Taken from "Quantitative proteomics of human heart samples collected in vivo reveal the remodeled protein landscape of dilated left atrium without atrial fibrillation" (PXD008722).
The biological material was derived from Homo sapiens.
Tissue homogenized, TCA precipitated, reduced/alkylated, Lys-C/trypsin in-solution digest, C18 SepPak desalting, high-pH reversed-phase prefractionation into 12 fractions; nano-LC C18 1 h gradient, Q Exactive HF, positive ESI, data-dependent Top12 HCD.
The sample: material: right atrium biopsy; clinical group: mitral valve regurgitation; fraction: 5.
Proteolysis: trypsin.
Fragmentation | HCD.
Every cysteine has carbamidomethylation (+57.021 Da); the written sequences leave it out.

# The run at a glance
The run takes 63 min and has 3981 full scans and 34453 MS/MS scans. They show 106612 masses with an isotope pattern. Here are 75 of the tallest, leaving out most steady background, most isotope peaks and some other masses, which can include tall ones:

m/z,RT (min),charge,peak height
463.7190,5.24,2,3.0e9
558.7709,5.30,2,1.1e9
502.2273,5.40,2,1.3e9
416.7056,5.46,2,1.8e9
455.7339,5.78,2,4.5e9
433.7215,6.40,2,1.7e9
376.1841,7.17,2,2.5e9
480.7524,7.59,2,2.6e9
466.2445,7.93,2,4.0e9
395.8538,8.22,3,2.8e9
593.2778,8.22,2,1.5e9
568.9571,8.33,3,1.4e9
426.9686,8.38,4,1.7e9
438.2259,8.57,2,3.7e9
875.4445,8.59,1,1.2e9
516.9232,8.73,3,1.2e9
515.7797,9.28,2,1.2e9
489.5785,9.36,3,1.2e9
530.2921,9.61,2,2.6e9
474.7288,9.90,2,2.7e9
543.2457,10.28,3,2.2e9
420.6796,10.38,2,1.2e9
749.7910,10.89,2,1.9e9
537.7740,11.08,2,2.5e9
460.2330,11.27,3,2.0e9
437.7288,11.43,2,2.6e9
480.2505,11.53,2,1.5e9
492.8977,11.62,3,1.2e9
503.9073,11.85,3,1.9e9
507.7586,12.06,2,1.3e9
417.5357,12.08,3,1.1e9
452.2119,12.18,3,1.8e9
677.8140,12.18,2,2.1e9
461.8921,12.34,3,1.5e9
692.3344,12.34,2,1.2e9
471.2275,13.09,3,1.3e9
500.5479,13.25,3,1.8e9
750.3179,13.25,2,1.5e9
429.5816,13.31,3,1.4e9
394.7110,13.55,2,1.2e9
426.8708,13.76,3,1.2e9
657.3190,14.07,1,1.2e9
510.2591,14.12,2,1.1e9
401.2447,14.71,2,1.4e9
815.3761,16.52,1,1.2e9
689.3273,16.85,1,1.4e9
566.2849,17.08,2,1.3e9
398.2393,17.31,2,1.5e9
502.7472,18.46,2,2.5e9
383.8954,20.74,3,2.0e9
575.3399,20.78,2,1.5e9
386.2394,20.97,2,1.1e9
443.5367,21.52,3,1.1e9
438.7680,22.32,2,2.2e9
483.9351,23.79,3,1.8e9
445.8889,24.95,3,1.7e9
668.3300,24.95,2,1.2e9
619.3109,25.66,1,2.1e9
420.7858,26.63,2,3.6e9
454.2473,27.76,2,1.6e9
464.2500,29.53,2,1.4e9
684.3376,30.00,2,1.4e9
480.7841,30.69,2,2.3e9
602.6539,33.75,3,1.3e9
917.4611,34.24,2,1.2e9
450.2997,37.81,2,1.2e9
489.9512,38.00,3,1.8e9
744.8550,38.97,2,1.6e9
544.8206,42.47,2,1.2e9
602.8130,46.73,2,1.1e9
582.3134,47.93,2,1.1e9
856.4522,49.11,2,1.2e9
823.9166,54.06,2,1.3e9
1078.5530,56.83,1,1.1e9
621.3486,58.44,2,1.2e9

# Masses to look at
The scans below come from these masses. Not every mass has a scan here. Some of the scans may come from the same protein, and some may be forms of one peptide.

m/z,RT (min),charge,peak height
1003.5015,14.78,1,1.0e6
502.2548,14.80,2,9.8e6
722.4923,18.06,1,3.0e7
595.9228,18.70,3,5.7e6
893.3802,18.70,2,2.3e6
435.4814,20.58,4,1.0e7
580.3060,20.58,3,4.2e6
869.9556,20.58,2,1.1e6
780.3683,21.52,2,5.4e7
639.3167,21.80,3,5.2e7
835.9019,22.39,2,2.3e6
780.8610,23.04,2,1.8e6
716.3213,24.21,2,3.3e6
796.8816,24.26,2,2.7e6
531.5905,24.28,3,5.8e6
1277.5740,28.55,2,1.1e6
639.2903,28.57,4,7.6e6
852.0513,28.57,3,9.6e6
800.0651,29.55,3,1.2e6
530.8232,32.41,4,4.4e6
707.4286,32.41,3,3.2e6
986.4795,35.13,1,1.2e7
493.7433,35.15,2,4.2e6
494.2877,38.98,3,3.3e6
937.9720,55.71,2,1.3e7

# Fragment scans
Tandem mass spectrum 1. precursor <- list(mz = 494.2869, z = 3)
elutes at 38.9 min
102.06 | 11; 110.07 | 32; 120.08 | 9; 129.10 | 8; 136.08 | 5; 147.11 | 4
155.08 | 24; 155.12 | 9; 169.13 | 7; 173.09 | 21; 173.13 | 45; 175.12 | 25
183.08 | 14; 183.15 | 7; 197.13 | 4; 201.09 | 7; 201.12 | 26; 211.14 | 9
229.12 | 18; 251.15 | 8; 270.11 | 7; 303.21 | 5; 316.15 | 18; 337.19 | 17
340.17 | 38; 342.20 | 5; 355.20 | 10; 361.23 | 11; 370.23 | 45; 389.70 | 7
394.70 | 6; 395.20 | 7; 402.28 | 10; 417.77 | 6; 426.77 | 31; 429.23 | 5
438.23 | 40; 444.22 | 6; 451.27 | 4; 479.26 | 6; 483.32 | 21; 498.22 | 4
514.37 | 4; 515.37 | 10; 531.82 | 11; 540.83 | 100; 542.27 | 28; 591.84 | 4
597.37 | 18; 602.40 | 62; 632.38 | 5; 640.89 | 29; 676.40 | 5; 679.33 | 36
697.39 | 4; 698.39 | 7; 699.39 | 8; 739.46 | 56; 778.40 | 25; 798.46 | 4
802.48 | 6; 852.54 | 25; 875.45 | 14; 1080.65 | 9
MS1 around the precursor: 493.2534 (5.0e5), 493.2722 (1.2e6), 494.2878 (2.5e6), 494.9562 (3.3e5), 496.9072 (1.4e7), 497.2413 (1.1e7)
Rank 1: EASIDILHSIVKR
ID confidence: 0.99
Source protein: 26S proteasome non-ATPase regulatory subunit 11 (PSMD11, O00231)
Interpreted peaks:
102.06 | 11 (a1); 110.07 | 32 (imm. H); 120.08 | 9 (unassigned); 129.10 | 8 (unassigned); 136.08 | 5 (unassigned); 147.11 | 4 (unassigned)
155.08 | 24 (unassigned); 155.12 | 9 (unassigned); 169.13 | 7 (unassigned); 173.09 | 21 (a2); 173.13 | 45 (internal-SI-CO); 175.12 | 25 (y1)
183.08 | 14 (b2-H2O); 183.15 | 7 (unassigned); 197.13 | 4 (unassigned); 201.09 | 7 (b2); 201.12 | 26 (internal-SI); 211.14 | 9 (unassigned)
229.12 | 18 (internal-ID); 251.15 | 8 (internal-LH); 270.11 | 7 (b3-H2O); 303.21 | 5 (y2); 316.15 | 18 (internal-SID); 337.19 | 17 (unassigned)
340.17 | 38 (unassigned); 342.20 | 5 (internal-IDI); 355.20 | 10 (unassigned); 361.23 | 11 (y6-H2O++); 370.23 | 45 (y6++); 389.70 | 7 (unassigned)
394.70 | 6 (unassigned); 395.20 | 7 (unassigned); 402.28 | 10 (y3); 417.77 | 6 (y7-H2O++); 426.77 | 31 (y7++); 429.23 | 5 (internal-SIDI)
438.23 | 40 (unassigned); 444.22 | 6 (unassigned); 451.27 | 4 (internal-ILHS); 479.26 | 6 (internal-DILH); 483.32 | 21 (y8++); 498.22 | 4 (b5-H2O)
514.37 | 4 (unassigned); 515.37 | 10 (y4); 531.82 | 11 (y9-H2O++); 540.83 | 100 (y9++); 542.27 | 28 (unassigned); 591.84 | 4 (unassigned)
597.37 | 18 (y10++); 602.40 | 62 (y5); 632.38 | 5 (y11-NH3++); 640.89 | 29 (y11++); 676.40 | 5 (y12++); 679.33 | 36 (unassigned)
697.39 | 4 (unassigned); 698.39 | 7 (unassigned); 699.39 | 8 (unassigned); 739.46 | 56 (y6); 778.40 | 25 (unassigned); 798.46 | 4 (unassigned)
802.48 | 6 (unassigned); 852.54 | 25 (y7); 875.45 | 14 (unassigned); 1080.65 | 9 (y9)

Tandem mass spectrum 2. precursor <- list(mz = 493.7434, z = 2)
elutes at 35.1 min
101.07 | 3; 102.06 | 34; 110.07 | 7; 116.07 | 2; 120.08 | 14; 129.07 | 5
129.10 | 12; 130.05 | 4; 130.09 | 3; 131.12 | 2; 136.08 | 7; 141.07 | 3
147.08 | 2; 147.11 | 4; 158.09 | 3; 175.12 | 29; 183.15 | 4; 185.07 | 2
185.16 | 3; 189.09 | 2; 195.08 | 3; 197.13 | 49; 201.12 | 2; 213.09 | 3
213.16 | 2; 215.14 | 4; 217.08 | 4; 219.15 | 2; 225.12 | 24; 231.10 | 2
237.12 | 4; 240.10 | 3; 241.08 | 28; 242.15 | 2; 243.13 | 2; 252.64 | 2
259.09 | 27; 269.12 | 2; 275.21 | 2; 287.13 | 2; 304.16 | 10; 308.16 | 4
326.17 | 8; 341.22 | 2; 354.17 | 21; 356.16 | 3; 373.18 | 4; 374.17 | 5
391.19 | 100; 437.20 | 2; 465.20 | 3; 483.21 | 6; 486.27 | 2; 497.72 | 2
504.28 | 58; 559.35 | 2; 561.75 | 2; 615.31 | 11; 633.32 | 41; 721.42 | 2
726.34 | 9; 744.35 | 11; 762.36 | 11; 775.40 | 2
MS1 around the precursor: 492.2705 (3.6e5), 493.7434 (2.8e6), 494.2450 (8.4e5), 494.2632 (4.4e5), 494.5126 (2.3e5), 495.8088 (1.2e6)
Rank 1: [Gln->pyro-Glu]-QITEEVER
ID confidence: 0.90
Source protein: Mitofusin-2 (MFN2, O95140)
Interpreted peaks:
101.07 | 3 (imm. Q); 102.06 | 34 (imm. E); 110.07 | 7 (unassigned); 116.07 | 2 (unassigned); 120.08 | 14 (unassigned); 129.07 | 5 (unassigned)
129.10 | 12 (unassigned); 130.05 | 4 (unassigned); 130.09 | 3 (unassigned); 131.12 | 2 (unassigned); 136.08 | 7 (unassigned); 141.07 | 3 (unassigned)
147.08 | 2 (unassigned); 147.11 | 4 (unassigned); 158.09 | 3 (y1-NH3); 175.12 | 29 (y1); 183.15 | 4 (unassigned); 185.07 | 2 (unassigned)
185.16 | 3 (unassigned); 189.09 | 2 (unassigned); 195.08 | 3 (unassigned); 197.13 | 49 (a2); 201.12 | 2 (unassigned); 213.09 | 3 (unassigned)
213.16 | 2 (unassigned); 215.14 | 4 (unassigned); 217.08 | 4 (unassigned); 219.15 | 2 (unassigned); 225.12 | 24 (b2); 231.10 | 2 (unassigned)
237.12 | 4 (unassigned); 240.10 | 3 (unassigned); 241.08 | 28 (unassigned); 242.15 | 2 (unassigned); 243.13 | 2 (unassigned); 252.64 | 2 (unassigned)
259.09 | 27 (unassigned); 269.12 | 2 (unassigned); 275.21 | 2 (unassigned); 287.13 | 2 (y2-NH3); 304.16 | 10 (y2); 308.16 | 4 (b3-H2O)
326.17 | 8 (b3); 341.22 | 2 (unassigned); 354.17 | 21 (unassigned); 356.16 | 3 (unassigned); 373.18 | 4 (unassigned); 374.17 | 5 (unassigned)
391.19 | 100 (unassigned); 437.20 | 2 (b4-H2O); 465.20 | 3 (unassigned); 483.21 | 6 (unassigned); 486.27 | 2 (unassigned); 497.72 | 2 (unassigned)
504.28 | 58 (unassigned); 559.35 | 2 (unassigned); 561.75 | 2 (unassigned); 615.31 | 11 (unassigned); 633.32 | 41 (unassigned); 721.42 | 2 (unassigned)
726.34 | 9 (unassigned); 744.35 | 11 (y6-H2O); 762.36 | 11 (y6); 775.40 | 2 (unassigned)

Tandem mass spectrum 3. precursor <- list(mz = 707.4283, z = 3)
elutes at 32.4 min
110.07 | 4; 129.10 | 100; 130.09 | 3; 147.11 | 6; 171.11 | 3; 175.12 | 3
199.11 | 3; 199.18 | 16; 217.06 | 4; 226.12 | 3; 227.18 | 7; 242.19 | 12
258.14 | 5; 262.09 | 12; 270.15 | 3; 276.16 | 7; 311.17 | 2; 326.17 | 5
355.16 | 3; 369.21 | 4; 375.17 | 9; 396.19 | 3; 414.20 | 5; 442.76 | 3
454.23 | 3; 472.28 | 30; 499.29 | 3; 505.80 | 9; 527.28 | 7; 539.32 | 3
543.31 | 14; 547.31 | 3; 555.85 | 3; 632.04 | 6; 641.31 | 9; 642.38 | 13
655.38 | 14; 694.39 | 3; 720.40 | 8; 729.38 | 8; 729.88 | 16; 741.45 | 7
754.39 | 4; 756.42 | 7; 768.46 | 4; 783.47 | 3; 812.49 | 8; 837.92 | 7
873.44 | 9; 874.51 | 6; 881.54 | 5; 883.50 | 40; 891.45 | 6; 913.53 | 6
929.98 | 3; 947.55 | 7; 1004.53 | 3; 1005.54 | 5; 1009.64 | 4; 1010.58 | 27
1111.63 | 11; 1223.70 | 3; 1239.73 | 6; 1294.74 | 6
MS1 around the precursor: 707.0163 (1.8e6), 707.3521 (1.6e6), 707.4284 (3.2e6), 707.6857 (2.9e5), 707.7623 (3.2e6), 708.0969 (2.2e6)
Rank 1: ILKPGSTALKTPTAVVAPVEK
ID confidence: 0.99
Source protein: CAP-Gly domain-containing linker protein 1 (CLIP1, P30622)
Interpreted peaks:
110.07 | 4 (unassigned); 129.10 | 100 (y1-H2O); 130.09 | 3 (y1-NH3); 147.11 | 6 (y1); 171.11 | 3 (internal-AV); 175.12 | 3 (unassigned)
199.11 | 3 (internal-TP); 199.18 | 16 (a2); 217.06 | 4 (unassigned); 226.12 | 3 (unassigned); 227.18 | 7 (b2); 242.19 | 12 (internal-LK)
258.14 | 5 (y2-H2O); 262.09 | 12 (unassigned); 270.15 | 3 (internal-PTA); 276.16 | 7 (y2); 311.17 | 2 (unassigned); 326.17 | 5 (internal-PVE)
355.16 | 3 (unassigned); 369.21 | 4 (internal-PTAV); 375.17 | 9 (unassigned); 396.19 | 3 (unassigned); 414.20 | 5 (internal-PGSTA); 442.76 | 3 (unassigned)
454.23 | 3 (unassigned); 472.28 | 30 (y4); 499.29 | 3 (unassigned); 505.80 | 9 (y10++); 527.28 | 7 (internal-PGSTAL); 539.32 | 3 (internal-PTAVVA)
543.31 | 14 (y5); 547.31 | 3 (y11-H2O++); 555.85 | 3 (b11++); 632.04 | 6 (y19+++); 641.31 | 9 (unassigned); 642.38 | 13 (y6)
655.38 | 14 (unassigned); 694.39 | 3 (unassigned); 720.40 | 8 (unassigned); 729.38 | 8 (unassigned); 729.88 | 16 (unassigned); 741.45 | 7 (y7)
754.39 | 4 (unassigned); 756.42 | 7 (unassigned); 768.46 | 4 (b8); 783.47 | 3 (unassigned); 812.49 | 8 (y8); 837.92 | 7 (unassigned)
873.44 | 9 (unassigned); 874.51 | 6 (y18-H2O++); 881.54 | 5 (b9); 883.50 | 40 (y18++); 891.45 | 6 (unassigned); 913.53 | 6 (y9)
929.98 | 3 (unassigned); 947.55 | 7 (y19++); 1004.53 | 3 (unassigned); 1005.54 | 5 (unassigned); 1009.64 | 4 (b10); 1010.58 | 27 (y10)
1111.63 | 11 (y11); 1223.70 | 3 (unassigned); 1239.73 | 6 (y12); 1294.74 | 6 (unassigned)

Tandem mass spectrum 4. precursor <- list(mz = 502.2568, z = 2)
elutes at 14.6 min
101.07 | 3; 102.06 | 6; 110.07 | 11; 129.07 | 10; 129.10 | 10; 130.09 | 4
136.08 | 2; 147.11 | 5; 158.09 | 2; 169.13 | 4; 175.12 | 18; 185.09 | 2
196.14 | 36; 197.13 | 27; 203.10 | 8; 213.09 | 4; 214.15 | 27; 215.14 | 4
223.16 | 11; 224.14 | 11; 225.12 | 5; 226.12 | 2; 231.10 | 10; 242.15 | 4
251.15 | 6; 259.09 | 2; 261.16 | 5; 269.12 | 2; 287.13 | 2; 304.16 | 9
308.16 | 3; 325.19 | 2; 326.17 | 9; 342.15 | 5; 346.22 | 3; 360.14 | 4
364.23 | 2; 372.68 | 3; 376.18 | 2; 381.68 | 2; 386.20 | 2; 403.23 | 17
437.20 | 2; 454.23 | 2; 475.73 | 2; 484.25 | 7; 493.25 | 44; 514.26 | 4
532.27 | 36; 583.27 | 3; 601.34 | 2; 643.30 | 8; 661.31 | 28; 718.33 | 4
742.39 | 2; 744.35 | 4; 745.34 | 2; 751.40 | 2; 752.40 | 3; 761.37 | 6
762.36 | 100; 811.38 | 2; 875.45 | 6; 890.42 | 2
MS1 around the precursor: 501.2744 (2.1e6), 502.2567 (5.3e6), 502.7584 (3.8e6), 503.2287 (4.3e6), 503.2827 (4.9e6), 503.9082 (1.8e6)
Compared with scan 2, this peptide measures about 17.03 Da heavier. Shared peaks include scan 2's y1, y2 and y6. Moved by the same mass: scan 2's b2 to 242.15.
Rank 1: QITEEVER
ID confidence: 0.99
Source protein: Mitofusin-2 (MFN2, O95140)
Interpreted peaks:
101.07 | 3 (a1); 102.06 | 6 (imm. E); 110.07 | 11 (unassigned); 129.07 | 10 (unassigned); 129.10 | 10 (unassigned); 130.09 | 4 (unassigned)
136.08 | 2 (unassigned); 147.11 | 5 (unassigned); 158.09 | 2 (y1-NH3); 169.13 | 4 (unassigned); 175.12 | 18 (y1); 185.09 | 2 (unassigned)
196.14 | 36 (unassigned); 197.13 | 27 (internal-IT-H2O); 203.10 | 8 (internal-TE-CO); 213.09 | 4 (internal-TE-H2O); 214.15 | 27 (a2); 215.14 | 4 (internal-IT)
223.16 | 11 (unassigned); 224.14 | 11 (b2-H2O); 225.12 | 5 (b2-NH3); 226.12 | 2 (unassigned); 231.10 | 10 (internal-TE); 242.15 | 4 (b2)
251.15 | 6 (unassigned); 259.09 | 2 (internal-EE); 261.16 | 5 (unassigned); 269.12 | 2 (unassigned); 287.13 | 2 (y2-NH3); 304.16 | 9 (y2)
308.16 | 3 (unassigned); 325.19 | 2 (b3-H2O); 326.17 | 9 (b3-NH3); 342.15 | 5 (unassigned); 346.22 | 3 (unassigned); 360.14 | 4 (internal-TEE)
364.23 | 2 (unassigned); 372.68 | 3 (y6-H2O++); 376.18 | 2 (unassigned); 381.68 | 2 (y6++); 386.20 | 2 (y3-NH3); 403.23 | 17 (y3)
437.20 | 2 (unassigned); 454.23 | 2 (b4-H2O); 475.73 | 2 (unassigned); 484.25 | 7 (unassigned); 493.25 | 44 (precursor-H2O++); 514.26 | 4 (y4-H2O)
532.27 | 36 (y4); 583.27 | 3 (b5-H2O); 601.34 | 2 (unassigned); 643.30 | 8 (y5-H2O); 661.31 | 28 (y5); 718.33 | 4 (unassigned)
742.39 | 2 (unassigned); 744.35 | 4 (y6-H2O); 745.34 | 2 (y6-NH3); 751.40 | 2 (unassigned); 752.40 | 3 (unassigned); 761.37 | 6 (unassigned)
762.36 | 100 (y6); 811.38 | 2 (b7-H2O); 875.45 | 6 (y7); 890.42 | 2 (unassigned)

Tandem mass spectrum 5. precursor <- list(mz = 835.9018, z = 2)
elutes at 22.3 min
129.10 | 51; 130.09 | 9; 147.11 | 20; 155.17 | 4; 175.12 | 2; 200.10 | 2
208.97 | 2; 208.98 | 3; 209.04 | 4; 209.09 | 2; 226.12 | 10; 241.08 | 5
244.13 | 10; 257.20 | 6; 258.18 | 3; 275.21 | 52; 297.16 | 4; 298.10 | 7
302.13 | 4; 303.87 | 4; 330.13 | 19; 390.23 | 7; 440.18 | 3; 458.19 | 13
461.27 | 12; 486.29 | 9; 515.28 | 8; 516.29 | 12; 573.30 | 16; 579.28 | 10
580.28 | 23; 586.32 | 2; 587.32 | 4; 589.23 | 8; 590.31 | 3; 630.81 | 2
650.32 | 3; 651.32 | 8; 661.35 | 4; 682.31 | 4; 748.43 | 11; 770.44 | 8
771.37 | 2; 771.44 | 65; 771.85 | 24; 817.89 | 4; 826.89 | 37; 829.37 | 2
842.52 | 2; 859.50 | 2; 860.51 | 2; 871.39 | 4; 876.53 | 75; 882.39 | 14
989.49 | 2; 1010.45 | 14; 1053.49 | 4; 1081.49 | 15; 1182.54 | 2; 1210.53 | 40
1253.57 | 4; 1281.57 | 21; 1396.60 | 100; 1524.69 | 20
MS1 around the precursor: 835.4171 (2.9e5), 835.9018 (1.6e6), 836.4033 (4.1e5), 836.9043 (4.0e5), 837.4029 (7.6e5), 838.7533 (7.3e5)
Rank 1: EN[Ammonia-loss]AIDRAEQAEADKK
ID confidence: 0.35
Competing matches: EN[Ammonia-loss]ALDRAEQAEADKK (0.35)
I/L variants: identical fragment masses.
Source protein: Tropomyosin alpha-1 chain (TPM1, P09493) (or a close relative), if the peptide is right
Interpreted peaks for the leading candidate:
129.10 | 51 (y1-H2O); 130.09 | 9 (y1-NH3); 147.11 | 20 (y1); 155.17 | 4 (unassigned); 175.12 | 2 (unassigned); 200.10 | 2 (internal-QA)
208.97 | 2 (unassigned); 208.98 | 3 (unassigned); 209.04 | 4 (unassigned); 209.09 | 2 (unassigned); 226.12 | 10 (unassigned); 241.08 | 5 (unassigned)
244.13 | 10 (internal-DK); 257.20 | 6 (y2-H2O); 258.18 | 3 (y2-NH3); 275.21 | 52 (y2); 297.16 | 4 (unassigned); 298.10 | 7 (b3)
302.13 | 4 (unassigned); 303.87 | 4 (unassigned); 330.13 | 19 (unassigned); 390.23 | 7 (y3); 440.18 | 3 (unassigned); 458.19 | 13 (internal-EQAE)
461.27 | 12 (y4); 486.29 | 9 (unassigned); 515.28 | 8 (unassigned); 516.29 | 12 (unassigned); 573.30 | 16 (y10++); 579.28 | 10 (unassigned)
580.28 | 23 (unassigned); 586.32 | 2 (unassigned); 587.32 | 4 (unassigned); 589.23 | 8 (unassigned); 590.31 | 3 (y5); 630.81 | 2 (y11++)
650.32 | 3 (unassigned); 651.32 | 8 (unassigned); 661.35 | 4 (y6); 682.31 | 4 (b6); 748.43 | 11 (unassigned); 770.44 | 8 (unassigned)
771.37 | 2 (unassigned); 771.44 | 65 (unassigned); 771.85 | 24 (unassigned); 817.89 | 4 (unassigned); 826.89 | 37 (precursor-H2O++); 829.37 | 2 (unassigned)
842.52 | 2 (unassigned); 859.50 | 2 (unassigned); 860.51 | 2 (unassigned); 871.39 | 4 (unassigned); 876.53 | 75 (unassigned); 882.39 | 14 (b8)
989.49 | 2 (y9); 1010.45 | 14 (b9); 1053.49 | 4 (a10); 1081.49 | 15 (b10); 1182.54 | 2 (a11); 1210.53 | 40 (b11)
1253.57 | 4 (a12); 1281.57 | 21 (b12); 1396.60 | 100 (b13); 1524.69 | 20 (b14)

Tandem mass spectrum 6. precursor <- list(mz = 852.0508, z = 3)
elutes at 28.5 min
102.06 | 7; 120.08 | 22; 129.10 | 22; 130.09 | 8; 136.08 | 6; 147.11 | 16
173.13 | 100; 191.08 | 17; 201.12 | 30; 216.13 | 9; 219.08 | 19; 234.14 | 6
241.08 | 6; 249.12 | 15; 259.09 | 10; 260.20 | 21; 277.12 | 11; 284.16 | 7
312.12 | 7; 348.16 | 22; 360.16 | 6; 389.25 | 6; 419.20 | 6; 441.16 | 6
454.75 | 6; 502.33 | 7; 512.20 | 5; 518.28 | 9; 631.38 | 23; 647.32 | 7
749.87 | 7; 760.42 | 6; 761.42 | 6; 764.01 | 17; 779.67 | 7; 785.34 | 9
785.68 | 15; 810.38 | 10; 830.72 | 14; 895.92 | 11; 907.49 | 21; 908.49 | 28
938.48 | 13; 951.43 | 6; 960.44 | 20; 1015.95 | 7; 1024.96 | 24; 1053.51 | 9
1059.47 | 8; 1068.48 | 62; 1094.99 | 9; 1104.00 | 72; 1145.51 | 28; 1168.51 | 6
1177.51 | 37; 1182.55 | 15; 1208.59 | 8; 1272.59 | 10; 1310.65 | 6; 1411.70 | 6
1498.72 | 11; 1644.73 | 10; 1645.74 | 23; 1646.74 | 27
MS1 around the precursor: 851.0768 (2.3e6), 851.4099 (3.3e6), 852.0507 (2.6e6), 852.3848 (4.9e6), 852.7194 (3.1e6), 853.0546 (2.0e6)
Rank 1: SLM[Oxidation]ASEEEYSTKEDKYEEEIK
ID confidence: 0.99
Source protein: a variant or close relative of Tropomyosin alpha-1 chain (TPM1, P09493)
Interpreted peaks:
102.06 | 7 (imm. E); 120.08 | 22 (unassigned); 129.10 | 22 (y1-H2O); 130.09 | 8 (y1-NH3); 136.08 | 6 (imm. Y); 147.11 | 16 (y1)
173.13 | 100 (a2); 191.08 | 17 (internal-M[Oxidation]A-CO); 201.12 | 30 (b2); 216.13 | 9 (unassigned); 219.08 | 19 (internal-M[Oxidation]A); 234.14 | 6 (unassigned)
241.08 | 6 (internal-EE-H2O); 249.12 | 15 (unassigned); 259.09 | 10 (internal-EE); 260.20 | 21 (y2); 277.12 | 11 (unassigned); 284.16 | 7 (b3-CH4SO)
312.12 | 7 (unassigned); 348.16 | 22 (b3); 360.16 | 6 (unassigned); 389.25 | 6 (unassigned); 419.20 | 6 (b4); 441.16 | 6 (unassigned)
454.75 | 6 (unassigned); 502.33 | 7 (unassigned); 512.20 | 5 (unassigned); 518.28 | 9 (y4); 631.38 | 23 (unassigned); 647.32 | 7 (y5)
749.87 | 7 (y12++); 760.42 | 6 (unassigned); 761.42 | 6 (unassigned); 764.01 | 17 (unassigned); 779.67 | 7 (unassigned); 785.34 | 9 (y19+++)
785.68 | 15 (y19+++ isotope); 810.38 | 10 (y6); 830.72 | 14 (precursor-CH4SO+++); 895.92 | 11 (y14++); 907.49 | 21 (unassigned); 908.49 | 28 (unassigned)
938.48 | 13 (y7); 951.43 | 6 (y15-H2O++); 960.44 | 20 (y15++); 1015.95 | 7 (y16-H2O++); 1024.96 | 24 (y16++); 1053.51 | 9 (y8)
1059.47 | 8 (y17-H2O++); 1068.48 | 62 (y17++); 1094.99 | 9 (y18-H2O++); 1104.00 | 72 (y18++); 1145.51 | 28 (y19-CH4SO++); 1168.51 | 6 (y19-H2O++)
1177.51 | 37 (y19++); 1182.55 | 15 (y9); 1208.59 | 8 (unassigned); 1272.59 | 10 (unassigned); 1310.65 | 6 (y10); 1411.70 | 6 (y11)
1498.72 | 11 (y12); 1644.73 | 10 (unassigned); 1645.74 | 23 (unassigned); 1646.74 | 27 (unassigned)

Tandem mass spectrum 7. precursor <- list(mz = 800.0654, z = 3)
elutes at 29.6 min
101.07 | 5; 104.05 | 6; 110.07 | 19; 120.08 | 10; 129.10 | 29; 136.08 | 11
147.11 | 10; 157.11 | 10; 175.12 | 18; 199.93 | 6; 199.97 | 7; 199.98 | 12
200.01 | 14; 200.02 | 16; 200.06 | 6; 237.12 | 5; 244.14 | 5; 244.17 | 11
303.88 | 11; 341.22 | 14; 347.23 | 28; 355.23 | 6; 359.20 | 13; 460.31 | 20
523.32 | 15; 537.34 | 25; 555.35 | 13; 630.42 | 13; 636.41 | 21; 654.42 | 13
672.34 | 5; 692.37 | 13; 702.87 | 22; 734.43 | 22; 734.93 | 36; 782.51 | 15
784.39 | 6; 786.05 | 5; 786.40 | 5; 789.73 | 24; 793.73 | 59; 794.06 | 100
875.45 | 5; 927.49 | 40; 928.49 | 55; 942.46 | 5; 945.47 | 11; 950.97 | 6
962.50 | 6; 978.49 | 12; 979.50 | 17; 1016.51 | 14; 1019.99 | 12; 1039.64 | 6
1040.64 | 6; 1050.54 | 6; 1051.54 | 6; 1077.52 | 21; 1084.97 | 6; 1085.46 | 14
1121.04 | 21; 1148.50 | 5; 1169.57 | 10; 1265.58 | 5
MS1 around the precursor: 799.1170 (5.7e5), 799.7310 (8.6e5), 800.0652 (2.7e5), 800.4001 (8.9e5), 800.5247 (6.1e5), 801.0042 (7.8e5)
Rank 1: RSPSASSLSSMSSVASSVSSRPSR selected as M+1
ID confidence: 0.90
Source protein: CAP-Gly domain-containing linker protein 1 (CLIP1, P30622)
Interpreted peaks:
101.07 | 5 (unassigned); 104.05 | 6 (imm. M); 110.07 | 19 (unassigned); 120.08 | 10 (unassigned); 129.10 | 29 (unassigned); 136.08 | 11 (unassigned)
147.11 | 10 (unassigned); 157.11 | 10 (y1-H2O); 175.12 | 18 (y1); 199.93 | 6 (unassigned); 199.97 | 7 (unassigned); 199.98 | 12 (unassigned)
200.01 | 14 (unassigned); 200.02 | 16 (unassigned); 200.06 | 6 (unassigned); 237.12 | 5 (unassigned); 244.14 | 5 (b2); 244.17 | 11 (unassigned)
303.88 | 11 (unassigned); 341.22 | 14 (unassigned); 347.23 | 28 (unassigned); 355.23 | 6 (unassigned); 359.20 | 13 (y3); 460.31 | 20 (unassigned)
523.32 | 15 (unassigned); 537.34 | 25 (unassigned); 555.35 | 13 (unassigned); 630.42 | 13 (unassigned); 636.41 | 21 (unassigned); 654.42 | 13 (unassigned)
672.34 | 5 (y6-NH3); 692.37 | 13 (unassigned); 702.87 | 22 (unassigned); 734.43 | 22 (unassigned); 734.93 | 36 (unassigned); 782.51 | 15 (unassigned)
784.39 | 6 (unassigned); 786.05 | 5 (unassigned); 786.40 | 5 (b8); 789.73 | 24 (unassigned); 793.73 | 59 (precursor-H2O+++); 794.06 | 100 (precursor-NH3+++)
875.45 | 5 (unassigned); 927.49 | 40 (unassigned); 928.49 | 55 (unassigned); 942.46 | 5 (b10-H2O); 945.47 | 11 (y9-NH3); 950.97 | 6 (unassigned)
962.50 | 6 (y9); 978.49 | 12 (unassigned); 979.50 | 17 (unassigned); 1016.51 | 14 (y10-NH3); 1019.99 | 12 (b21++); 1039.64 | 6 (unassigned)
1040.64 | 6 (unassigned); 1050.54 | 6 (unassigned); 1051.54 | 6 (unassigned); 1077.52 | 21 (y22++); 1084.97 | 6 (unassigned); 1085.46 | 14 (unassigned)
1121.04 | 21 (y23++); 1148.50 | 5 (unassigned); 1169.57 | 10 (unassigned); 1265.58 | 5 (b13)

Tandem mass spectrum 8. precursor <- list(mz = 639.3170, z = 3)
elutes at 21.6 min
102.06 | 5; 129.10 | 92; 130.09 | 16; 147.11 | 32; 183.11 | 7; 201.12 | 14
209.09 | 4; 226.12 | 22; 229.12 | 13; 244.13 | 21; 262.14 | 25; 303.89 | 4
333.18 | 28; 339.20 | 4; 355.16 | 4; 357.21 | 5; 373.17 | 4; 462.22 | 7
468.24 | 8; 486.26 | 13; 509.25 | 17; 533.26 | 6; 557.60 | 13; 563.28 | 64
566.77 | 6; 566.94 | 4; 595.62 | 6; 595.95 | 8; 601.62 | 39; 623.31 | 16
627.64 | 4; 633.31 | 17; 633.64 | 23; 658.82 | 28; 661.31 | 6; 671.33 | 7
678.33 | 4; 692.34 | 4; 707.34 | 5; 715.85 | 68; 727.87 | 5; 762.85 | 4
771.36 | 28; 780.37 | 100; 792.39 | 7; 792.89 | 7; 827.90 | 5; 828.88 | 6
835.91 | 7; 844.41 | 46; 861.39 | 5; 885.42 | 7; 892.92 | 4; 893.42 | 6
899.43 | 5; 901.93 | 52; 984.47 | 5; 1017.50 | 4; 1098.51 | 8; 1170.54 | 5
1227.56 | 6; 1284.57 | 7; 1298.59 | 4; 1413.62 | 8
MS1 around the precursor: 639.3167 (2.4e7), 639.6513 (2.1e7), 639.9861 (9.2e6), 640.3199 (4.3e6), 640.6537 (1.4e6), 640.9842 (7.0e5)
Rank 1: LDKENAIDRAEQAEADK
ID confidence: 0.50
Competing matches: LDKENALDRAEQAEADK (0.50)
I/L variants: identical fragment masses.
Source protein: Tropomyosin alpha-1 chain (TPM1, P09493) (or a close relative)
Interpreted peaks for the leading candidate:
102.06 | 5 (imm. E); 129.10 | 92 (y1-H2O); 130.09 | 16 (y1-NH3); 147.11 | 32 (y1); 183.11 | 7 (unassigned); 201.12 | 14 (a2)
209.09 | 4 (unassigned); 226.12 | 22 (unassigned); 229.12 | 13 (b2); 244.13 | 21 (y2-H2O); 262.14 | 25 (y2); 303.89 | 4 (unassigned)
333.18 | 28 (y3); 339.20 | 4 (b3-H2O); 355.16 | 4 (internal-DKE-H2O); 357.21 | 5 (b3); 373.17 | 4 (internal-DKE); 462.22 | 7 (y4)
468.24 | 8 (b4-H2O); 486.26 | 13 (b4); 509.25 | 17 (y9++); 533.26 | 6 (y5); 557.60 | 13 (unassigned); 563.28 | 64 (y15+++)
566.77 | 6 (y10++); 566.94 | 4 (unassigned); 595.62 | 6 (unassigned); 595.95 | 8 (unassigned); 601.62 | 39 (y16+++); 623.31 | 16 (y11++)
627.64 | 4 (unassigned); 633.31 | 17 (precursor-H2O+++); 633.64 | 23 (precursor-NH3+++); 658.82 | 28 (y12++); 661.31 | 6 (y6); 671.33 | 7 (b6)
678.33 | 4 (unassigned); 692.34 | 4 (b12++); 707.34 | 5 (y13-NH3++); 715.85 | 68 (y13++); 727.87 | 5 (b13++); 762.85 | 4 (unassigned)
771.36 | 28 (y14-H2O++); 780.37 | 100 (y14++); 792.39 | 7 (b14++); 792.89 | 7 (b14++ isotope); 827.90 | 5 (b15++); 828.88 | 6 (unassigned)
835.91 | 7 (y15-NH3++); 844.41 | 46 (y15++); 861.39 | 5 (y8); 885.42 | 7 (b16++); 892.92 | 4 (y16-H2O++); 893.42 | 6 (y16-NH3++)
899.43 | 5 (unassigned); 901.93 | 52 (y16++); 984.47 | 5 (unassigned); 1017.50 | 4 (y9); 1098.51 | 8 (unassigned); 1170.54 | 5 (unassigned)
1227.56 | 6 (unassigned); 1284.57 | 7 (unassigned); 1298.59 | 4 (unassigned); 1413.62 | 8 (unassigned)

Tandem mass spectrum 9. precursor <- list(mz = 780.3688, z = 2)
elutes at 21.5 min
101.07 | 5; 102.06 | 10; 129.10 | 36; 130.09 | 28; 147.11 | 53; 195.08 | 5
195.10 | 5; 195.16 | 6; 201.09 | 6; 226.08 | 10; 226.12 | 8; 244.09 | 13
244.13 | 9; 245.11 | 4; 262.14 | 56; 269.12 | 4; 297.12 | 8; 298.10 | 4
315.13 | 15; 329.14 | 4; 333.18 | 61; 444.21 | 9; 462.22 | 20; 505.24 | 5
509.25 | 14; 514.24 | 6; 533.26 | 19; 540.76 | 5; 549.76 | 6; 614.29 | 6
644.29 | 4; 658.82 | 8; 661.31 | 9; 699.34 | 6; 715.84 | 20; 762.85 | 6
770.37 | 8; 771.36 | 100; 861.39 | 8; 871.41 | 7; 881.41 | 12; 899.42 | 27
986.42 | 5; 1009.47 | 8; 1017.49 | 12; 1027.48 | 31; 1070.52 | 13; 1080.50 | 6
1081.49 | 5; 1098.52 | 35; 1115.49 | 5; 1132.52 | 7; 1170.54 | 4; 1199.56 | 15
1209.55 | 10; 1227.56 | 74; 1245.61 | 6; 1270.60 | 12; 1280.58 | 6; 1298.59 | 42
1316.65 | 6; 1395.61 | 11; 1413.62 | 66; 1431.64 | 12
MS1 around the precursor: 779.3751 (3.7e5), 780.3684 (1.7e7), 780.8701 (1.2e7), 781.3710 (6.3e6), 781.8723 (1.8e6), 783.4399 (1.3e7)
Rank 1: ENAIDRAEQAEADK
ID confidence: 0.50
Competing matches: ENALDRAEQAEADK (0.50)
I/L variants: identical fragment masses.
Source protein: Tropomyosin alpha-1 chain (TPM1, P09493) (or a close relative)
Interpreted peaks for the leading candidate:
101.07 | 5 (imm. Q); 102.06 | 10 (a1); 129.10 | 36 (y1-H2O); 130.09 | 28 (y1-NH3); 147.11 | 53 (y1); 195.08 | 5 (unassigned)
195.10 | 5 (unassigned); 195.16 | 6 (unassigned); 201.09 | 6 (internal-AE); 226.08 | 10 (b2-H2O); 226.12 | 8 (unassigned); 244.09 | 13 (b2)
244.13 | 9 (y2-H2O); 245.11 | 4 (y2-NH3); 262.14 | 56 (y2); 269.12 | 4 (unassigned); 297.12 | 8 (b3-H2O); 298.10 | 4 (b3-NH3)
315.13 | 15 (b3); 329.14 | 4 (internal-AEQ); 333.18 | 61 (y3); 444.21 | 9 (y4-H2O); 462.22 | 20 (y4); 505.24 | 5 (b9-H2O++)
509.25 | 14 (y9++); 514.24 | 6 (b9++); 533.26 | 19 (y5); 540.76 | 5 (b10-H2O++); 549.76 | 6 (b10++); 614.29 | 6 (b11++)
644.29 | 4 (y6-NH3); 658.82 | 8 (y12++); 661.31 | 9 (y6); 699.34 | 6 (b6); 715.84 | 20 (y13++); 762.85 | 6 (unassigned)
770.37 | 8 (b7); 771.36 | 100 (precursor-H2O++); 861.39 | 8 (y8); 871.41 | 7 (unassigned); 881.41 | 12 (b8-H2O); 899.42 | 27 (b8)
986.42 | 5 (unassigned); 1009.47 | 8 (b9-H2O); 1017.49 | 12 (y9); 1027.48 | 31 (b9); 1070.52 | 13 (a10); 1080.50 | 6 (b10-H2O)
1081.49 | 5 (b10-NH3); 1098.52 | 35 (b10); 1115.49 | 5 (y10-NH3); 1132.52 | 7 (y10); 1170.54 | 4 (unassigned); 1199.56 | 15 (a11)
1209.55 | 10 (b11-H2O); 1227.56 | 74 (b11); 1245.61 | 6 (y11); 1270.60 | 12 (a12); 1280.58 | 6 (b12-H2O); 1298.59 | 42 (b12)
1316.65 | 6 (y12); 1395.61 | 11 (b13-H2O); 1413.62 | 66 (b13); 1431.64 | 12 (unassigned)

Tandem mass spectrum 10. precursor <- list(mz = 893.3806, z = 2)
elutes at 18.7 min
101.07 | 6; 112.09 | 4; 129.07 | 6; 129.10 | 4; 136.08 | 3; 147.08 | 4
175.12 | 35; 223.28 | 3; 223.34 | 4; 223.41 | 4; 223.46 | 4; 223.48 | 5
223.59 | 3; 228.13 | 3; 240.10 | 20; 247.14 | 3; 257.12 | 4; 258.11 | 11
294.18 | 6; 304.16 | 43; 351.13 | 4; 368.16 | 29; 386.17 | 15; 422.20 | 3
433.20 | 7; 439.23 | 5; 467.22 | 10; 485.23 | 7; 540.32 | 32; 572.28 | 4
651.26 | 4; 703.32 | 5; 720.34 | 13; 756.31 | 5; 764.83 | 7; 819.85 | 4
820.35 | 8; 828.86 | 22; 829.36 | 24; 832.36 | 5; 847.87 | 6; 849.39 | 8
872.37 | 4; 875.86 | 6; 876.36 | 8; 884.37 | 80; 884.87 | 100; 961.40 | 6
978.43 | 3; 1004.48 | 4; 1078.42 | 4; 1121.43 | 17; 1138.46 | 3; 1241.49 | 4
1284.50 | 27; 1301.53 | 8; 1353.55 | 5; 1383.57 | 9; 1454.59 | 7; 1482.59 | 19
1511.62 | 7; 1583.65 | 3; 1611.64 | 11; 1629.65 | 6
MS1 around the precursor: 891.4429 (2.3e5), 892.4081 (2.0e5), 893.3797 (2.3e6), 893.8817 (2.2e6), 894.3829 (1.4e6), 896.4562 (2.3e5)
Rank 1: EQQVYCEEMREER
ID confidence: 0.99
Source protein: Mitofusin-2 (MFN2, O95140)
Interpreted peaks:
101.07 | 6 (imm. Q); 112.09 | 4 (imm. R-NH3); 129.07 | 6 (unassigned); 129.10 | 4 (unassigned); 136.08 | 3 (imm. Y); 147.08 | 4 (unassigned)
175.12 | 35 (y1); 223.28 | 3 (unassigned); 223.34 | 4 (unassigned); 223.41 | 4 (unassigned); 223.46 | 4 (unassigned); 223.48 | 5 (unassigned)
223.59 | 3 (unassigned); 228.13 | 3 (internal-QV); 240.10 | 20 (b2-H2O); 247.14 | 3 (unassigned); 257.12 | 4 (internal-QQ); 258.11 | 11 (b2)
294.18 | 6 (unassigned); 304.16 | 43 (y2); 351.13 | 4 (unassigned); 368.16 | 29 (b3-H2O); 386.17 | 15 (b3); 422.20 | 3 (unassigned)
433.20 | 7 (y3); 439.23 | 5 (unassigned); 467.22 | 10 (b4-H2O); 485.23 | 7 (b4); 540.32 | 32 (unassigned); 572.28 | 4 (y4-NH3)
651.26 | 4 (y9++); 703.32 | 5 (y5-NH3); 720.34 | 13 (y5); 756.31 | 5 (y11-NH3++); 764.83 | 7 (y11++); 819.85 | 4 (y12-H2O++)
820.35 | 8 (y12-NH3++); 828.86 | 22 (y12++); 829.36 | 24 (y12++ isotope); 832.36 | 5 (y6-NH3); 847.87 | 6 (unassigned); 849.39 | 8 (y6)
872.37 | 4 (unassigned); 875.86 | 6 (unassigned); 876.36 | 8 (unassigned); 884.37 | 80 (precursor-H2O++); 884.87 | 100 (precursor-NH3++); 961.40 | 6 (y7-NH3)
978.43 | 3 (y7); 1004.48 | 4 (unassigned); 1078.42 | 4 (unassigned); 1121.43 | 17 (y8-NH3); 1138.46 | 3 (y8); 1241.49 | 4 (unassigned)
1284.50 | 27 (y9-NH3); 1301.53 | 8 (y9); 1353.55 | 5 (b10); 1383.57 | 9 (y10-NH3); 1454.59 | 7 (a11); 1482.59 | 19 (b11)
1511.62 | 7 (y11-NH3); 1583.65 | 3 (a12); 1611.64 | 11 (b12); 1629.65 | 6 (unassigned)

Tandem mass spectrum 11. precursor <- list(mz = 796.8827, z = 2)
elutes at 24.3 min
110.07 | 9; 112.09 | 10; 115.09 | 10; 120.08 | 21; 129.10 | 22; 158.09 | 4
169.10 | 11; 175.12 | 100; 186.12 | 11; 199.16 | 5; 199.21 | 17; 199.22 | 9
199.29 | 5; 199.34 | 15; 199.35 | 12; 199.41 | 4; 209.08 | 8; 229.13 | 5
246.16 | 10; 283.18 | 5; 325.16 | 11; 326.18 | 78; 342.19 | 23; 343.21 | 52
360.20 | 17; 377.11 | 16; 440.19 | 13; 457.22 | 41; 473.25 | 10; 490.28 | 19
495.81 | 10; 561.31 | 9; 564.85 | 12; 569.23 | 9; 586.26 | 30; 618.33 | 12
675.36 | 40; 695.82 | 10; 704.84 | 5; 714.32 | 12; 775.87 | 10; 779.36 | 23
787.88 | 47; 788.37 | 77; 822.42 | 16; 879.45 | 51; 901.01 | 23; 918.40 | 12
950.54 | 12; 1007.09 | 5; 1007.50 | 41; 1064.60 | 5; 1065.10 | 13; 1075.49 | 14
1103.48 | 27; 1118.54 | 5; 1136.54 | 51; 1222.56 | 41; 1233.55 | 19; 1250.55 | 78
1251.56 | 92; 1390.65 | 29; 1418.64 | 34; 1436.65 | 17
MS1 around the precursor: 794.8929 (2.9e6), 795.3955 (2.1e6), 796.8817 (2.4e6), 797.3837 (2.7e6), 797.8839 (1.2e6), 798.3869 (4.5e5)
Rank 1: GGARDEQGFGGAFPAR
ID confidence: 0.99
Source protein: Mitochondrial outer membrane protein SLC25A46 (SLC25A46, Q96AG3)
Interpreted peaks:
110.07 | 9 (unassigned); 112.09 | 10 (imm. R-NH3); 115.09 | 10 (unassigned); 120.08 | 21 (imm. F); 129.10 | 22 (unassigned); 158.09 | 4 (a3)
169.10 | 11 (internal-PA); 175.12 | 100 (y1); 186.12 | 11 (unassigned); 199.16 | 5 (unassigned); 199.21 | 17 (unassigned); 199.22 | 9 (unassigned)
199.29 | 5 (unassigned); 199.34 | 15 (unassigned); 199.35 | 12 (unassigned); 199.41 | 4 (unassigned); 209.08 | 8 (unassigned); 229.13 | 5 (y2-NH3)
246.16 | 10 (y2); 283.18 | 5 (unassigned); 325.16 | 11 (b4-NH3); 326.18 | 78 (y3-NH3); 342.19 | 23 (b4); 343.21 | 52 (y3)
360.20 | 17 (unassigned); 377.11 | 16 (unassigned); 440.19 | 13 (b5-NH3); 457.22 | 41 (b5); 473.25 | 10 (y4-NH3); 490.28 | 19 (y4)
495.81 | 10 (unassigned); 561.31 | 9 (y5); 564.85 | 12 (unassigned); 569.23 | 9 (b6-NH3); 586.26 | 30 (b6); 618.33 | 12 (y6)
675.36 | 40 (y7); 695.82 | 10 (y13-NH3++); 704.84 | 5 (unassigned); 714.32 | 12 (b7); 775.87 | 10 (unassigned); 779.36 | 23 (unassigned)
787.88 | 47 (precursor-H2O++); 788.37 | 77 (precursor-NH3++); 822.42 | 16 (y8); 879.45 | 51 (y9); 901.01 | 23 (unassigned); 918.40 | 12 (b9)
950.54 | 12 (unassigned); 1007.09 | 5 (unassigned); 1007.50 | 41 (y10); 1064.60 | 5 (unassigned); 1065.10 | 13 (unassigned); 1075.49 | 14 (a12)
1103.48 | 27 (b12); 1118.54 | 5 (y11-H2O); 1136.54 | 51 (y11); 1222.56 | 41 (a13); 1233.55 | 19 (unassigned); 1250.55 | 78 (b13)
1251.56 | 92 (y12); 1390.65 | 29 (y13-NH3); 1418.64 | 34 (b15); 1436.65 | 17 (unassigned)

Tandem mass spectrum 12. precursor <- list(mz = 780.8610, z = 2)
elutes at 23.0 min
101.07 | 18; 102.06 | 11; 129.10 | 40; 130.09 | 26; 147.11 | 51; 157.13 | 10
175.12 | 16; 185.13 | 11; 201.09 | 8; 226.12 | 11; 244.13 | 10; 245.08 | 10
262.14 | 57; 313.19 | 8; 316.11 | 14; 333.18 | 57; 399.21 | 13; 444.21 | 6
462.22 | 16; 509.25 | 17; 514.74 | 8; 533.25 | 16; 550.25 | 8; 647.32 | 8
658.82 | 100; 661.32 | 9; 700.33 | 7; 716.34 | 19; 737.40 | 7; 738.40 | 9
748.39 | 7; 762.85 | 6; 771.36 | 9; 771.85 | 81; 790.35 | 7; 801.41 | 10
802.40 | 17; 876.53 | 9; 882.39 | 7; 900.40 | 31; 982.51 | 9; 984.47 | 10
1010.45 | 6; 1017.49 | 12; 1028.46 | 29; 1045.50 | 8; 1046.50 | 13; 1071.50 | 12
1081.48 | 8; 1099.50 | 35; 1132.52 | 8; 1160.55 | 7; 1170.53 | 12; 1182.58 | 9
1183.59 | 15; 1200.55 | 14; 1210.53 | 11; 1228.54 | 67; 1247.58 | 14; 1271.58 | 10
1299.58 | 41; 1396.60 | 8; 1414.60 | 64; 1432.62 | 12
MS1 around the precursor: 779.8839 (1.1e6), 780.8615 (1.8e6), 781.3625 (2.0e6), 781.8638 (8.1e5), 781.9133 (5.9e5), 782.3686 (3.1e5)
Rank 1: EN[Deamidated]AIDRAEQAEADK
ID confidence: 0.50
Competing matches: EN[Deamidated]ALDRAEQAEADK (0.50)
I/L variants: identical fragment masses.
Source protein: Tropomyosin alpha-1 chain (TPM1, P09493) (or a close relative)
Interpreted peaks for the leading candidate:
101.07 | 18 (imm. Q); 102.06 | 11 (a1); 129.10 | 40 (y1-H2O); 130.09 | 26 (y1-NH3); 147.11 | 51 (y1); 157.13 | 10 (internal-AI-CO)
175.12 | 16 (unassigned); 185.13 | 11 (internal-AI); 201.09 | 8 (internal-AE); 226.12 | 11 (unassigned); 244.13 | 10 (y2-H2O); 245.08 | 10 (b2)
262.14 | 57 (y2); 313.19 | 8 (unassigned); 316.11 | 14 (b3); 333.18 | 57 (y3); 399.21 | 13 (unassigned); 444.21 | 6 (y4-H2O)
462.22 | 16 (y4); 509.25 | 17 (y9++); 514.74 | 8 (b9++); 533.25 | 16 (y5); 550.25 | 8 (b10++); 647.32 | 8 (unassigned)
658.82 | 100 (y12++); 661.32 | 9 (y6); 700.33 | 7 (b6); 716.34 | 19 (y13++); 737.40 | 7 (unassigned); 738.40 | 9 (unassigned)
748.39 | 7 (unassigned); 762.85 | 6 (unassigned); 771.36 | 9 (b7); 771.85 | 81 (precursor-H2O++); 790.35 | 7 (y7); 801.41 | 10 (unassigned)
802.40 | 17 (unassigned); 876.53 | 9 (unassigned); 882.39 | 7 (b8-H2O); 900.40 | 31 (b8); 982.51 | 9 (unassigned); 984.47 | 10 (unassigned)
1010.45 | 6 (b9-H2O); 1017.49 | 12 (y9); 1028.46 | 29 (b9); 1045.50 | 8 (unassigned); 1046.50 | 13 (unassigned); 1071.50 | 12 (a10)
1081.48 | 8 (b10-H2O); 1099.50 | 35 (b10); 1132.52 | 8 (y10); 1160.55 | 7 (unassigned); 1170.53 | 12 (unassigned); 1182.58 | 9 (unassigned)
1183.59 | 15 (unassigned); 1200.55 | 14 (a11); 1210.53 | 11 (b11-H2O); 1228.54 | 67 (b11); 1247.58 | 14 (unassigned); 1271.58 | 10 (a12)
1299.58 | 41 (b12); 1396.60 | 8 (b13-H2O); 1414.60 | 64 (b13); 1432.62 | 12 (unassigned)

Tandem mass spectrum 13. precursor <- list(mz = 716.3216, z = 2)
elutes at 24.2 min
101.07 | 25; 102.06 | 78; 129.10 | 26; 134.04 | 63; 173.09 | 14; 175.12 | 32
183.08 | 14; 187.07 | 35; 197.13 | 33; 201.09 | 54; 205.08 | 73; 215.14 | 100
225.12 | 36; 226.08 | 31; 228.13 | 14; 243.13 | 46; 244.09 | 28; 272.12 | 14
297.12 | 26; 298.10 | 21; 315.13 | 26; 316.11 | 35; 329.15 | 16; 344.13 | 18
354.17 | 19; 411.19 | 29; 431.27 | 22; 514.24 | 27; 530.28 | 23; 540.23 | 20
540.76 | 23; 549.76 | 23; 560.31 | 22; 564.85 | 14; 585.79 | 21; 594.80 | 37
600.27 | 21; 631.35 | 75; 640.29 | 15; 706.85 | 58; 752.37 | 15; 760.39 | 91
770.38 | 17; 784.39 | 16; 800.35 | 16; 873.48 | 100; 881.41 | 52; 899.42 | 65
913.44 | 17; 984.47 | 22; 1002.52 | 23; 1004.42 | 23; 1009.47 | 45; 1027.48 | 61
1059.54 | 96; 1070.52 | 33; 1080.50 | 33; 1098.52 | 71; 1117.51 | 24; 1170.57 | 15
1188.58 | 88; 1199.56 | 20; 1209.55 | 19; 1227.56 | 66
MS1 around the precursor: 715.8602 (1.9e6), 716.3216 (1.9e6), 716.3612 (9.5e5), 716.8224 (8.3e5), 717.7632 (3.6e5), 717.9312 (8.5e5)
Rank 1: ENAIDRAEQAEAD
ID confidence: 0.50
Competing matches: ENALDRAEQAEAD (0.50)
I/L variants: identical fragment masses.
Source protein: Tropomyosin alpha-1 chain (TPM1, P09493) (or a close relative)
Interpreted peaks for the leading candidate:
101.07 | 25 (imm. Q); 102.06 | 78 (a1); 129.10 | 26 (unassigned); 134.04 | 63 (y1); 173.09 | 14 (internal-AE-CO); 175.12 | 32 (unassigned)
183.08 | 14 (internal-AE-H2O); 187.07 | 35 (y2-H2O); 197.13 | 33 (unassigned); 201.09 | 54 (internal-AE); 205.08 | 73 (y2); 215.14 | 100 (unassigned)
225.12 | 36 (unassigned); 226.08 | 31 (b2-H2O); 228.13 | 14 (unassigned); 243.13 | 46 (unassigned); 244.09 | 28 (b2); 272.12 | 14 (internal-AEA)
297.12 | 26 (b3-H2O); 298.10 | 21 (b3-NH3); 315.13 | 26 (b3); 316.11 | 35 (y3-H2O); 329.15 | 16 (internal-AEQ); 344.13 | 18 (unassigned)
354.17 | 19 (unassigned); 411.19 | 29 (b4-NH3); 431.27 | 22 (unassigned); 514.24 | 27 (b9++); 530.28 | 23 (unassigned); 540.23 | 20 (unassigned)
540.76 | 23 (b10-H2O++); 549.76 | 23 (b10++); 560.31 | 22 (unassigned); 564.85 | 14 (unassigned); 585.79 | 21 (unassigned); 594.80 | 37 (unassigned)
600.27 | 21 (unassigned); 631.35 | 75 (unassigned); 640.29 | 15 (unassigned); 706.85 | 58 (unassigned); 752.37 | 15 (b7-H2O); 760.39 | 91 (unassigned)
770.38 | 17 (b7); 784.39 | 16 (unassigned); 800.35 | 16 (unassigned); 873.48 | 100 (unassigned); 881.41 | 52 (b8-H2O); 899.42 | 65 (b8)
913.44 | 17 (unassigned); 984.47 | 22 (unassigned); 1002.52 | 23 (unassigned); 1004.42 | 23 (y9); 1009.47 | 45 (b9-H2O); 1027.48 | 61 (b9)
1059.54 | 96 (unassigned); 1070.52 | 33 (a10); 1080.50 | 33 (b10-H2O); 1098.52 | 71 (b10); 1117.51 | 24 (y10); 1170.57 | 15 (unassigned)
1188.58 | 88 (unassigned); 1199.56 | 20 (a11); 1209.55 | 19 (b11-H2O); 1227.56 | 66 (b11)

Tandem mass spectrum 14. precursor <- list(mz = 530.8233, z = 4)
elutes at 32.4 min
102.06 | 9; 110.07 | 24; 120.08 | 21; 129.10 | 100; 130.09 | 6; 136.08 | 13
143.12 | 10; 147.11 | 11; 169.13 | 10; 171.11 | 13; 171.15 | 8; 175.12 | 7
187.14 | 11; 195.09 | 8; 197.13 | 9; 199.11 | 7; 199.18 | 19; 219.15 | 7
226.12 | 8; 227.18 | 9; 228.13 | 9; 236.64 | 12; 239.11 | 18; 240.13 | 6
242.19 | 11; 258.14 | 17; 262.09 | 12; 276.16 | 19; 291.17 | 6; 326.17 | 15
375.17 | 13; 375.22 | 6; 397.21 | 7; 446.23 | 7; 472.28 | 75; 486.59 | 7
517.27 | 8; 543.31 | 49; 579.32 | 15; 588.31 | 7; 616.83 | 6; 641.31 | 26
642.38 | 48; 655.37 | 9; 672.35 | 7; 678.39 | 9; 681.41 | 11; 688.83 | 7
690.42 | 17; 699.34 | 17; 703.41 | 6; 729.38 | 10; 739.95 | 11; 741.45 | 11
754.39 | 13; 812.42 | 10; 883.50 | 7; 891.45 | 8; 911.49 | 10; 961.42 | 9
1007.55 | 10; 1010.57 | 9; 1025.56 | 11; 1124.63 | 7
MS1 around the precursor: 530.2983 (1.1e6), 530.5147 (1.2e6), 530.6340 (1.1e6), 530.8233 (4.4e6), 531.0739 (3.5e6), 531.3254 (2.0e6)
Same neutral mass as scan 3, in a different charge state and at about the same time. Shared peaks include that scan's b2, y1, y2, y4, y5, y6, y7 and y18++.
Rank 1: ILKPGSTALKTPTAVVAPVEK
ID confidence: 0.99
Source protein: CAP-Gly domain-containing linker protein 1 (CLIP1, P30622)
Interpreted peaks:
102.06 | 9 (imm. E); 110.07 | 24 (unassigned); 120.08 | 21 (unassigned); 129.10 | 100 (y1-H2O); 130.09 | 6 (y1-NH3); 136.08 | 13 (unassigned)
143.12 | 10 (unassigned); 147.11 | 11 (y1); 169.13 | 10 (b3-H2O++); 171.11 | 13 (unassigned); 171.15 | 8 (unassigned); 175.12 | 7 (unassigned)
187.14 | 11 (unassigned); 195.09 | 8 (unassigned); 197.13 | 9 (unassigned); 199.11 | 7 (unassigned); 199.18 | 19 (a2); 219.15 | 7 (unassigned)
226.12 | 8 (unassigned); 227.18 | 9 (b2); 228.13 | 9 (unassigned); 236.64 | 12 (y4++); 239.11 | 18 (unassigned); 240.13 | 6 (unassigned)
242.19 | 11 (unassigned); 258.14 | 17 (y2-H2O); 262.09 | 12 (unassigned); 276.16 | 19 (y2); 291.17 | 6 (unassigned); 326.17 | 15 (internal-PVE)
375.17 | 13 (unassigned); 375.22 | 6 (y3); 397.21 | 7 (internal-APVE); 446.23 | 7 (unassigned); 472.28 | 75 (y4); 486.59 | 7 (unassigned)
517.27 | 8 (unassigned); 543.31 | 49 (y5); 579.32 | 15 (unassigned); 588.31 | 7 (unassigned); 616.83 | 6 (unassigned); 641.31 | 26 (unassigned)
642.38 | 48 (y6); 655.37 | 9 (unassigned); 672.35 | 7 (unassigned); 678.39 | 9 (unassigned); 681.41 | 11 (b14-H2O++); 688.83 | 7 (unassigned)
690.42 | 17 (b14++); 699.34 | 17 (unassigned); 703.41 | 6 (unassigned); 729.38 | 10 (unassigned); 739.95 | 11 (b15++); 741.45 | 11 (y7)
754.39 | 13 (unassigned); 812.42 | 10 (unassigned); 883.50 | 7 (y18++); 891.45 | 8 (unassigned); 911.49 | 10 (unassigned); 961.42 | 9 (unassigned)
1007.55 | 10 (unassigned); 1010.57 | 9 (unassigned); 1025.56 | 11 (unassigned); 1124.63 | 7 (unassigned)

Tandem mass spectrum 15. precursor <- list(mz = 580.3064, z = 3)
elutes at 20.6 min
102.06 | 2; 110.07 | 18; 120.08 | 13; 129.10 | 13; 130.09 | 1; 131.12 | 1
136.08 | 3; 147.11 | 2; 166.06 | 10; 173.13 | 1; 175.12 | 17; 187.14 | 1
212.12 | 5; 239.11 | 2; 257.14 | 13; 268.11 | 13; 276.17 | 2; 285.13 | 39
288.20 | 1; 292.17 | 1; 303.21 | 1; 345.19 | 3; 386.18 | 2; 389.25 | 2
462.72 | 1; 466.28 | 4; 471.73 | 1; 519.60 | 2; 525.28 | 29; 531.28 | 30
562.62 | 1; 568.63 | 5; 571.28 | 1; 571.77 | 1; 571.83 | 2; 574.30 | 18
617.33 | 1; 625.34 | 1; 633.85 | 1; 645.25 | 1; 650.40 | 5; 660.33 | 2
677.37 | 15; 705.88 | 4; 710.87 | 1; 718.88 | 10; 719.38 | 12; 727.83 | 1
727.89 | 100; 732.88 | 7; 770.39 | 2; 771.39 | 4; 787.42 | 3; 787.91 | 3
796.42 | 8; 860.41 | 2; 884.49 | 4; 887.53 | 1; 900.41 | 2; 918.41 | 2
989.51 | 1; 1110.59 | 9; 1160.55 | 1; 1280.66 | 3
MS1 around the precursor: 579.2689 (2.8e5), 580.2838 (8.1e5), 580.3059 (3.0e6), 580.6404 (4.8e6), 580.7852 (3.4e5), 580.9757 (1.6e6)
Rank 1: FHTSRPESFAIYKR
ID confidence: 0.99
Source protein: Laminin subunit gamma-1 (LAMC1, P11047) (or a close relative)
Interpreted peaks:
102.06 | 2 (imm. E); 110.07 | 18 (imm. H); 120.08 | 13 (imm. F); 129.10 | 13 (unassigned); 130.09 | 1 (unassigned); 131.12 | 1 (unassigned)
136.08 | 3 (imm. Y); 147.11 | 2 (unassigned); 166.06 | 10 (unassigned); 173.13 | 1 (unassigned); 175.12 | 17 (y1); 187.14 | 1 (unassigned)
212.12 | 5 (unassigned); 239.11 | 2 (internal-HT); 257.14 | 13 (a2); 268.11 | 13 (unassigned); 276.17 | 2 (unassigned); 285.13 | 39 (b2)
288.20 | 1 (unassigned); 292.17 | 1 (internal-YK); 303.21 | 1 (y2); 345.19 | 3 (internal-TSR); 386.18 | 2 (b3); 389.25 | 2 (unassigned)
462.72 | 1 (b8-H2O++); 466.28 | 4 (y3); 471.73 | 1 (b8++); 519.60 | 2 (unassigned); 525.28 | 29 (unassigned); 531.28 | 30 (y13+++)
562.62 | 1 (unassigned); 568.63 | 5 (unassigned); 571.28 | 1 (unassigned); 571.77 | 1 (b10-H2O++); 571.83 | 2 (unassigned); 574.30 | 18 (precursor-H2O+++)
617.33 | 1 (unassigned); 625.34 | 1 (y10-NH3++); 633.85 | 1 (y10++); 645.25 | 1 (unassigned); 650.40 | 5 (y5); 660.33 | 2 (unassigned)
677.37 | 15 (y11++); 705.88 | 4 (unassigned); 710.87 | 1 (unassigned); 718.88 | 10 (y12-H2O++); 719.38 | 12 (y12-NH3++); 727.83 | 1 (unassigned)
727.89 | 100 (y12++); 732.88 | 7 (unassigned); 770.39 | 2 (unassigned); 771.39 | 4 (unassigned); 787.42 | 3 (y13-H2O++); 787.91 | 3 (y13-H2O++ isotope)
796.42 | 8 (y13++); 860.41 | 2 (unassigned); 884.49 | 4 (y7); 887.53 | 1 (unassigned); 900.41 | 2 (unassigned); 918.41 | 2 (unassigned)
989.51 | 1 (unassigned); 1110.59 | 9 (y9); 1160.55 | 1 (b10); 1280.66 | 3 (unassigned)

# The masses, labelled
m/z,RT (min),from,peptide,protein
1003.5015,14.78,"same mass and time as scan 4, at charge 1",QITEEVER,MFN2
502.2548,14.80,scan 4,QITEEVER,MFN2
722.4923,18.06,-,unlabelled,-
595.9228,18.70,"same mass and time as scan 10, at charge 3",EQQVYCEEMREER,MFN2
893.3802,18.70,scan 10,EQQVYCEEMREER,MFN2
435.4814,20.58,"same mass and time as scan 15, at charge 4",FHTSRPESFAIYKR,LAMC1 (or a close relative)
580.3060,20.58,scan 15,FHTSRPESFAIYKR,LAMC1 (or a close relative)
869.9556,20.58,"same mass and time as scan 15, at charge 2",FHTSRPESFAIYKR,LAMC1 (or a close relative)
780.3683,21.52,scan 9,ENAIDRAEQAEADK (I or L uncertain),TPM1 (or a close relative)
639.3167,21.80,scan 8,LDKENAIDRAEQAEADK (I or L uncertain),TPM1 (or a close relative)
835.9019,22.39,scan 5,EN[Ammonia-loss]AIDRAEQAEADKK (only a guess),"TPM1 (or a close relative), if the peptide is right"
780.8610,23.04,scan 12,EN[Deamidated]AIDRAEQAEADK (I or L uncertain),TPM1 (or a close relative)
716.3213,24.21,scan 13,ENAIDRAEQAEAD (I or L uncertain),TPM1 (or a close relative)
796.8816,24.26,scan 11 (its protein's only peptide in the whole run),GGARDEQGFGGAFPAR,SLC25A46 (rests on one peptide)
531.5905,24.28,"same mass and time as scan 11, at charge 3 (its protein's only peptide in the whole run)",GGARDEQGFGGAFPAR,SLC25A46 (rests on one peptide)
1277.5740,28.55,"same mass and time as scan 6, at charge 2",SLM[Oxidation]ASEEEYSTKEDKYEEEIK,a variant or close relative of TPM1
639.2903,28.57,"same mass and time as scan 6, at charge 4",SLM[Oxidation]ASEEEYSTKEDKYEEEIK,a variant or close relative of TPM1
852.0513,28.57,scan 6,SLM[Oxidation]ASEEEYSTKEDKYEEEIK,a variant or close relative of TPM1
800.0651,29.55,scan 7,RSPSASSLSSMSSVASSVSSRPSR selected as M+1,CLIP1
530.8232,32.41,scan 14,ILKPGSTALKTPTAVVAPVEK,CLIP1
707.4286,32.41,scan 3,ILKPGSTALKTPTAVVAPVEK,CLIP1
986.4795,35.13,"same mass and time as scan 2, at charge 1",[Gln->pyro-Glu]-QITEEVER,MFN2
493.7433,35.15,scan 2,[Gln->pyro-Glu]-QITEEVER,MFN2
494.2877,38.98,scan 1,EASIDILHSIVKR,PSMD11
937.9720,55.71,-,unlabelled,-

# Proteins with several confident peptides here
- Scans 2, 4 and 10: 2 peptides of Mitofusin-2 (MFN2, O95140). These scans cover residues 385-397 and 421-428 of its 757 residues.
- Scans 3, 7 and 14: 2 peptides of CAP-Gly domain-containing linker protein 1 (CLIP1, P30622). These scans cover residues 15-35 and 309-332 of its 1438 residues.
- Scans 6, 8, 9, 12 and 13: 4 peptides of Tropomyosin alpha-1 chain (TPM1, P09493) or of its close relatives. Scan 5 may belong here too.